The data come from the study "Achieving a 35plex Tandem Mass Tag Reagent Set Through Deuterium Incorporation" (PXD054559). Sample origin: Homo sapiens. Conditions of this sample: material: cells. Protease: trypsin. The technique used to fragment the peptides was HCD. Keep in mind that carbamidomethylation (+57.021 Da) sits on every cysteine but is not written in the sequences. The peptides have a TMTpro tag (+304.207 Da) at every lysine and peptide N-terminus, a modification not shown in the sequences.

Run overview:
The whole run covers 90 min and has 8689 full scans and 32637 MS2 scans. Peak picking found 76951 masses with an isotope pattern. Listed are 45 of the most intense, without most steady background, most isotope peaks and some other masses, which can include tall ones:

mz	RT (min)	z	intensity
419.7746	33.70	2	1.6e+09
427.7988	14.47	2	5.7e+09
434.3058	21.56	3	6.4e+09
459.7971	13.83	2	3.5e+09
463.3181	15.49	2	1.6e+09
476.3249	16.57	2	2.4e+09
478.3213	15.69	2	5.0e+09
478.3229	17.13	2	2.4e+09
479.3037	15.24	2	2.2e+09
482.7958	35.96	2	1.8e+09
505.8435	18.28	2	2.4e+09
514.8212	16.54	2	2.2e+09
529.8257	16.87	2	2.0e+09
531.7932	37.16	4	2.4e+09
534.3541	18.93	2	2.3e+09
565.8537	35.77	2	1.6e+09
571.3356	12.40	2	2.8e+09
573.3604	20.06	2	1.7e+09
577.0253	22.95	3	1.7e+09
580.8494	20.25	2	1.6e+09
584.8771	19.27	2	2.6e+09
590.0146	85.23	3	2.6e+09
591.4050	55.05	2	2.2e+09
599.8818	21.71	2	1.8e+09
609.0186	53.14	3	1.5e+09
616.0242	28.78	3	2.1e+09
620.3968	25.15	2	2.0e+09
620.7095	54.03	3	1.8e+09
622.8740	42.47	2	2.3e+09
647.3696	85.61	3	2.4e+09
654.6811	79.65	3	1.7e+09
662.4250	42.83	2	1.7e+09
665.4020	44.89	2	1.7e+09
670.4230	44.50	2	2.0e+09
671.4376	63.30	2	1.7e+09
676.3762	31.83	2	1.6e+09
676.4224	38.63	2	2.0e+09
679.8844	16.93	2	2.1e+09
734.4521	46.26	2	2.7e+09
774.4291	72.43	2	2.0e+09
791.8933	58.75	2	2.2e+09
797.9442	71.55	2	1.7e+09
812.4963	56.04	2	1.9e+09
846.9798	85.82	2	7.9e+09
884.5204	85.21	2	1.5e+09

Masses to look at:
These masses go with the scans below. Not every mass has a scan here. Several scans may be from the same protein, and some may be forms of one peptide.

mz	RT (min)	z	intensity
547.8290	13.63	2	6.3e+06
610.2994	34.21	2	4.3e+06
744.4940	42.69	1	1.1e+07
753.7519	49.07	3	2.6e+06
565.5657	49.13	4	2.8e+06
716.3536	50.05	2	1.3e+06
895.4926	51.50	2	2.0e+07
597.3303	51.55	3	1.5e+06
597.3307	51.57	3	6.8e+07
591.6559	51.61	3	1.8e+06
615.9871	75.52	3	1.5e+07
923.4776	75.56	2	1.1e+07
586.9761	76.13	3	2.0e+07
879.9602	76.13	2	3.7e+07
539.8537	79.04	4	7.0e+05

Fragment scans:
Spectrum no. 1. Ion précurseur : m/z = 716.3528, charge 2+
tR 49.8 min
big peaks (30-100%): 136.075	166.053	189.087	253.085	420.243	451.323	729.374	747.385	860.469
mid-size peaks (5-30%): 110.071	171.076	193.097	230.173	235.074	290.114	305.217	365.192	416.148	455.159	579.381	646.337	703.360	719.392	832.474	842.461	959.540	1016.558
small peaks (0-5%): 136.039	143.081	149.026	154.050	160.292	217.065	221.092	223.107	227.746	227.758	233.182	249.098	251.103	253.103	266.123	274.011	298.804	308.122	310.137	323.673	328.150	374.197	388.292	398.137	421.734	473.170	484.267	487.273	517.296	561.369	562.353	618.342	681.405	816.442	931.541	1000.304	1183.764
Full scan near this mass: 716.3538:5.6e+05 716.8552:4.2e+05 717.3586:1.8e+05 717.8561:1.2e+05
Interpretation: DPETLVGYSM[+15.9949]
Confidence: very high, 99%
Could also be: none found
Interpreted peaks: imm Y (136.075) | y1 (166.053) | y2-CH4SO (189.087) | int GY-CO (193.097) | int GY (221.092) | int YS-CO (223.107) | y2-H2O (235.074) | int YS (251.103) | y2 (253.085) | int GYS-H2O (290.114) | intact tag (305.217) | int GYS (308.122) | int PET-H2O (310.137) | int PET (328.150) | y3-H2O (398.137) | y3 (416.148) | b1 (420.243) | y4-H2O (455.159) | y4 (473.170) | b2 (517.296) | a3 (618.342) | b3 (646.337) | a4 (719.392) | b4-H2O (729.374) | b4 (747.385) | a5 (832.474) | b5-H2O (842.461) | b5 (860.469) | a6 (931.541) | b6 (959.540) | b7 (1016.558)

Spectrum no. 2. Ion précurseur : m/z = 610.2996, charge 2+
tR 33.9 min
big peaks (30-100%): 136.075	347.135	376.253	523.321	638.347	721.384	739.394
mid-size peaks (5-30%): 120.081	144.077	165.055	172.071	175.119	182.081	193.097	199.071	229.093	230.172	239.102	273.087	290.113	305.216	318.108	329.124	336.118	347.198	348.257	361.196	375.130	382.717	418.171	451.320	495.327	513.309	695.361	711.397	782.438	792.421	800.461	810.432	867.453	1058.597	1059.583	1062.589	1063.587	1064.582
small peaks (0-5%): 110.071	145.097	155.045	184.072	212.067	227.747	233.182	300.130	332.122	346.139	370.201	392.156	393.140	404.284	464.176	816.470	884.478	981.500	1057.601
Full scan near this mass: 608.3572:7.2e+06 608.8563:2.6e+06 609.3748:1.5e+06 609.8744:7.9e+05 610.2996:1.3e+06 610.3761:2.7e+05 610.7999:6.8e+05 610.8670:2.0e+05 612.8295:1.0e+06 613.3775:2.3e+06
Interpretation: AFDTAGNGY
Confidence: very high, 99%
Could also be: none found
Interpreted peaks: imm F (120.081) | imm Y (136.075) | int GN-CO (144.077) | int GN (172.071) | y1 (182.081) | int GNG (229.093) | y2 (239.102) | int AGNG (300.130) | intact tag (305.216) | y3-NH3 (336.118) | a1 (348.257) | b1 (376.253) | y4-H2O (392.156) | y4-NH3 (393.140) | y5-NH3 (464.176) | a2 (495.327) | b2 (523.321) | b3 (638.347) | a4 (711.397) | b4-H2O (721.384) | b4 (739.394) | a5 (782.438) | b5-H2O (792.421) | b5 (810.432) | b6 (867.453) | b7 (981.500)

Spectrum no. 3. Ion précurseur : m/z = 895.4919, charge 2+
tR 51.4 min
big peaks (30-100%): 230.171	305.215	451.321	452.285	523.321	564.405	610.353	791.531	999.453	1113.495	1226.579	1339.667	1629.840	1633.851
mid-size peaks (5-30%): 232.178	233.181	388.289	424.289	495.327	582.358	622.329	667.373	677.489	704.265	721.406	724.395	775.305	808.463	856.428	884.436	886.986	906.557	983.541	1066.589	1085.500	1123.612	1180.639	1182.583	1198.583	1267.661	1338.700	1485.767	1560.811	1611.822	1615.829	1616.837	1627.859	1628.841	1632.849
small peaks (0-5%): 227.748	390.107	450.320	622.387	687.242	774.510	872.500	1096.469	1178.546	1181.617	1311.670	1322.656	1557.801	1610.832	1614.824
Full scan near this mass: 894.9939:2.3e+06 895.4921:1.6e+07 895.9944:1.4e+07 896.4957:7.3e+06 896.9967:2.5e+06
Interpretation: FASGGCDNLIK
Confidence: very high, 99%
Could also be: none found
Interpreted peaks: intact tag (305.215) | int CDN (390.107) | a1 (424.289) | y1 (451.321) | b1 (452.285) | a2 (495.327) | b2 (523.321) | y2 (564.405) | a3 (582.358) | b3 (610.353) | b4 (667.373) | y3 (677.489) | b5 (724.395) | y4-NH3 (774.510) | y4 (791.531) | precursor-NH3++ (886.986) | y5 (906.557) | b7 (999.453) | y6 (1066.589) | a8 (1085.500) | b8-NH3 (1096.469) | b8 (1113.495) | y7 (1123.612) | y8 (1180.639) | a9 (1198.583) | b9 (1226.579) | y9 (1267.661) | a10 (1311.670) | y10 (1338.700) | b10 (1339.667)

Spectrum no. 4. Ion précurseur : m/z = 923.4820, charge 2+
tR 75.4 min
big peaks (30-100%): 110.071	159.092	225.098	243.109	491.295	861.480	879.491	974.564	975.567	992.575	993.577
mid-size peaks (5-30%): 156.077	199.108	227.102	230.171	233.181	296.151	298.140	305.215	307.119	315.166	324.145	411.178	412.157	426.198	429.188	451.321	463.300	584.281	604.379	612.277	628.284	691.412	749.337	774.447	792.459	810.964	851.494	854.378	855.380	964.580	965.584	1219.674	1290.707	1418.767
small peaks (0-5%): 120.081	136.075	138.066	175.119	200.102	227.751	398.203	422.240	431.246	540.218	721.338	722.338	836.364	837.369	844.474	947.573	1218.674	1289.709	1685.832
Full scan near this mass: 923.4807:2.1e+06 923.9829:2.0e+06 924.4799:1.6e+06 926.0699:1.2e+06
Interpretation: WLSTSIPEAQWHS
Confidence: high, 90%
Could also be: none found
Interpreted peaks: imm H (110.071) | imm W (159.092) | int PE-CO (199.108) | int AQ (200.102) | y2-H2O (225.098) | int PE (227.102) | y2 (243.109) | int WH-CO (296.151) | int PEA (298.140) | intact tag (305.215) | int WH (324.145) | y3-H2O (411.178) | int PEAQ (426.198) | y3 (429.188) | a1 (463.300) | b1 (491.295) | y4-NH3 (540.218) | b2 (604.379) | int PEAQW (612.277) | y5 (628.284) | b3 (691.412) | int PEAQWH (749.337) | b4-H2O (774.447) | b4 (792.459) | y7-H2O (836.364) | a5 (851.494) | y7 (854.378) | b5-H2O (861.480) | b5 (879.491) | a6 (964.580) | a6 13C (965.584) | b6-H2O (974.564) | b6-H2O 13C (975.567) | b6 (992.575) | b6 13C (993.577) | b8 (1218.674) | b9 (1289.709)

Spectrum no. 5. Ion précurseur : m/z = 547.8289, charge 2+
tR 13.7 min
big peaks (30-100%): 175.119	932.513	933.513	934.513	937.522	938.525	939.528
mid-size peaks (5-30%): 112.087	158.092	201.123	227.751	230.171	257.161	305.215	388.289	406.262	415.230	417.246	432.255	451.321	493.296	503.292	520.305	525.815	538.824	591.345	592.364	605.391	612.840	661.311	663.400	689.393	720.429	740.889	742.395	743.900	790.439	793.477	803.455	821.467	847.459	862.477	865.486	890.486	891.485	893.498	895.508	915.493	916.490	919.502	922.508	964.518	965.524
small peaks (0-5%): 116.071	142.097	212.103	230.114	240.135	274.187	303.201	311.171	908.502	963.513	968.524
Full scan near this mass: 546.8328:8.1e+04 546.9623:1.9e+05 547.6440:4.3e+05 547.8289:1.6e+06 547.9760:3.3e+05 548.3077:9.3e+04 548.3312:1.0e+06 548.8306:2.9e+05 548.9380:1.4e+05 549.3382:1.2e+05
Interpretation: TSVAGTVR
Confidence: very high, 99%
Could also be: none found
Interpreted peaks: imm R-NH3 (112.087) | y1-NH3 (158.092) | y1 (175.119) | int AGT-H2O (212.103) | int AGT (230.114) | y2-NH3 (257.161) | y2 (274.187) | intact tag (305.215) | b1 (406.262) | y4-NH3 (415.230) | y4 (432.255) | b2 (493.296) | y5 (503.292) | precursor-H2O++ (538.824) | b3 (592.364) | b4 (663.400) | y7 (689.393) | a6 (793.477) | b6-H2O (803.455) | b6 (821.467)

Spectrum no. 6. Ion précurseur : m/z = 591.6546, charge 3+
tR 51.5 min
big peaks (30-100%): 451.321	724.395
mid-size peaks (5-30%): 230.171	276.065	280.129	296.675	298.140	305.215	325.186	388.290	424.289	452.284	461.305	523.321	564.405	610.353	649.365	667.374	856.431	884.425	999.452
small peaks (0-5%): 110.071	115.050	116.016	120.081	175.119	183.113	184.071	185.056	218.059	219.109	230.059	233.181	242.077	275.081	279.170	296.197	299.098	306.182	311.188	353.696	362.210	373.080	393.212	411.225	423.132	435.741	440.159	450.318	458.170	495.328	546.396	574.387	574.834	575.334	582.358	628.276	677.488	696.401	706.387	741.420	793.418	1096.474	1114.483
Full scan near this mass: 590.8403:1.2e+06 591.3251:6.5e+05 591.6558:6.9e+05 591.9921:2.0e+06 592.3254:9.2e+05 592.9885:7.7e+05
Relative to scan 3, this peptide measures about 17.03 Da lighter. The peaks in common include scan 3's b2, b3, b4, b5, b7, y1, y2 and y3. Shifted by that mass: that scan's b8 to 1096.474.
Interpretation: FASGGCDN[-17.0265]LIK
Confidence: high, 90%
Could also be: none found
Interpreted peaks: int GG (115.050) | imm F (120.081) | int GC (218.059) | int GGC (275.081) | int CD (276.065) | intact tag (305.215) | int CDN[-17.0265] (373.080) | a1 (424.289) | y1 (451.321) | b1 (452.284) | a2 (495.328) | b2 (523.321) | y2-H2O (546.396) | y2 (564.405) | a3 (582.358) | b3 (610.353) | b4-H2O (649.365) | b4 (667.374) | y3 (677.488) | a5 (696.401) | b5-H2O (706.387) | b5 (724.395) | a6 (856.431) | b6 (884.425) | b7 (999.452) | b8 (1096.474)

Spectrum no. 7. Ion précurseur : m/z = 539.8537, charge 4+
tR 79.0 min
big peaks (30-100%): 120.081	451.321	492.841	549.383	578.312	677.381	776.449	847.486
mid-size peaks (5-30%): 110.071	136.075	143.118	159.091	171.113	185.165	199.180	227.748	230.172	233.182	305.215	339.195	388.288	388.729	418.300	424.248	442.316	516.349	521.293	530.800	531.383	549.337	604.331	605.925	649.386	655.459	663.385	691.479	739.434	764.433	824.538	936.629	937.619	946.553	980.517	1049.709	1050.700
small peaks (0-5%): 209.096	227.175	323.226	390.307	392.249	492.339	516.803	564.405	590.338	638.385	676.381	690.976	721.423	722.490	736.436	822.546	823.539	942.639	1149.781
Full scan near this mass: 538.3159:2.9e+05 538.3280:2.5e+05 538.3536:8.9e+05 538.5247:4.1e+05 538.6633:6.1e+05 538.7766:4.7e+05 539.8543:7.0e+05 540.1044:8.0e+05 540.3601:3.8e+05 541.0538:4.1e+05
Interpretation: SEGVVAVLLTKK
Confidence: very high, 99%
Could also be: none found
Interpreted peaks: int VA-CO (143.118) | int VA (171.113) | int LL-CO (199.180) | int LL (227.175) | intact tag (305.215) | b1 (392.249) | y2++ (442.316) | y1 (451.321) | y3++ (492.841) | b2 (521.293) | y4++ (549.383) | b3 (578.312) | y5++ (605.925) | a4 (649.386) | y6++ (655.459) | b4 (677.381) | y7++ (690.976) | y7++ 13C (691.479) | b5 (776.449) | b6 (847.486) | b7 (946.553)

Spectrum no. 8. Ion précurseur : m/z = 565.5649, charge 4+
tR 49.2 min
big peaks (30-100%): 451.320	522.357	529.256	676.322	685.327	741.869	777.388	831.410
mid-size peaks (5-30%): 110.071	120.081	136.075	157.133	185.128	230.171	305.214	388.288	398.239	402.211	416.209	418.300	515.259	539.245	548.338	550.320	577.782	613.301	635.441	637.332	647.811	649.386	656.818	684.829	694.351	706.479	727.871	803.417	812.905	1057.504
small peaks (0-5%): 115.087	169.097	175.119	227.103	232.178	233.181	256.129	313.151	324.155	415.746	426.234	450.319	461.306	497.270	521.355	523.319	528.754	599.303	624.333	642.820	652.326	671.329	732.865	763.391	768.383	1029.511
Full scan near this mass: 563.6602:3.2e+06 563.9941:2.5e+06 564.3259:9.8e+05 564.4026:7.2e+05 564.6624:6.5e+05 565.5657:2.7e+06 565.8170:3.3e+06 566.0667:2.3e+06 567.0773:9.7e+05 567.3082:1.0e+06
Interpretation: SNMGHPEPASGLAALAK
Confidence: very high, 99%
Could also be: none found
Interpreted peaks: imm H (110.071) | int LA-CO (157.133) | int PA (169.097) | int LA (185.128) | int PE (227.103) | int PAS (256.129) | intact tag (305.214) | int PASG (313.151) | int PEP (324.155) | b5++ (416.209) | int PASGL (426.234) | y1 (451.320) | int PASGLA (497.270) | y2 (522.357) | b7++ (529.256) | int PEPASG (539.245) | b8++ (577.782) | b9++ (613.301) | y3 (635.441) | b3 (637.332) | b10-H2O++ (647.811) | b10++ (656.818) | b11-H2O++ (676.322) | b11++ (685.327) | b4 (694.351) | y4 (706.479) | b12-H2O++ (732.865) | b12++ (741.869) | b13-H2O++ (768.383) | b13++ (777.388) | a5 (803.417) | b14++ (812.905) | b5 (831.410) | a7 (1029.511) | b7 (1057.504)

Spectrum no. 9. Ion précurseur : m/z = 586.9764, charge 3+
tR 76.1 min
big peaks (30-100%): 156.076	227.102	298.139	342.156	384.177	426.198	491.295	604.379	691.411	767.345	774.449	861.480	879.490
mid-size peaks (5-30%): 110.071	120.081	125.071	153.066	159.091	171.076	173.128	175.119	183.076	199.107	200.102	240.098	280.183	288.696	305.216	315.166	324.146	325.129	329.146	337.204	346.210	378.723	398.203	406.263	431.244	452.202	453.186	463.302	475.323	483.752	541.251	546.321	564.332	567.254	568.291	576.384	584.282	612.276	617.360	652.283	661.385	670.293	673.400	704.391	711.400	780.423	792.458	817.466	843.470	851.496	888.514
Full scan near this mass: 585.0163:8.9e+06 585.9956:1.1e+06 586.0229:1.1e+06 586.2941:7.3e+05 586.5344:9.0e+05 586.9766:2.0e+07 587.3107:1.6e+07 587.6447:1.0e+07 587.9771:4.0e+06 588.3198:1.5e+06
Against scan 4, the neutral mass is about 87.04 Da lighter. Shared peaks include that scan's b1, b2, b3, b4 and b5. Shifted by that mass: that scan's y3 to 342.156 (y2 here), y5 to 541.251 (y4 here), y7 to 767.345 (y6 here).
Interpretation: WLSTSIPEAQWH
Confidence: very high, 99%
Could also be: none found
Interpreted peaks: imm H (110.071) | y1 (156.076) | imm W (159.091) | int PE-CO (199.107) | int AQ (200.102) | int PE (227.102) | int PEA (298.139) | intact tag (305.216) | y2-H2O (324.146) | int EAQ (329.146) | y2 (342.156) | y6++ (384.177) | int PEAQ (426.198) | y3-H2O (452.202) | y3-NH3 (453.186) | a1 (463.302) | b1 (491.295) | y4 (541.251) | a2 (576.384) | b2 (604.379) | int PEAQW (612.276) | y5-H2O (652.283) | y5 (670.293) | b3-H2O (673.400) | b3 (691.411) | y6 (767.345) | b4-H2O (774.449) | b4 (792.458) | a5 (851.496) | b5-H2O (861.480) | b5 (879.490)

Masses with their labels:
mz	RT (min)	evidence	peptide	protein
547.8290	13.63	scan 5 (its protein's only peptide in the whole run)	TSVAGTVR	SIRT1 (rests on one peptide)
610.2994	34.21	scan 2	AFDTAGNGY	FASN
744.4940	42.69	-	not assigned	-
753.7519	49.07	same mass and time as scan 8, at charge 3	SNMGHPEPASGLAALAK	FASN
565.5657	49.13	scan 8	SNMGHPEPASGLAALAK	FASN
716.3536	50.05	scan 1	DPETLVGYSM[+15.9949]	FASN
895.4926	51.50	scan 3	FASGGCDNLIK	SEC13
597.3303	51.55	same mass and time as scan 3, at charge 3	FASGGCDNLIK	SEC13
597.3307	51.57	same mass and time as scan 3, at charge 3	FASGGCDNLIK	SEC13
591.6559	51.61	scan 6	FASGGCDN[-17.0265]LIK	SEC13
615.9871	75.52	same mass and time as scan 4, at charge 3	WLSTSIPEAQWHS	FASN
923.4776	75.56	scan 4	WLSTSIPEAQWHS	FASN
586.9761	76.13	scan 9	WLSTSIPEAQWH	FASN
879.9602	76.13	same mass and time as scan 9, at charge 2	WLSTSIPEAQWH	FASN
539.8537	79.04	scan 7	SEGVVAVLLTKK	FASN

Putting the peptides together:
- Scans 1, 2, 4, 7, 8 and 9: 6 peptides of Fatty acid synthase (FASN, P49327). These scans cover residues 123-132, 214-222, 225-236, 327-343 and 712-724 of its 2511 residues.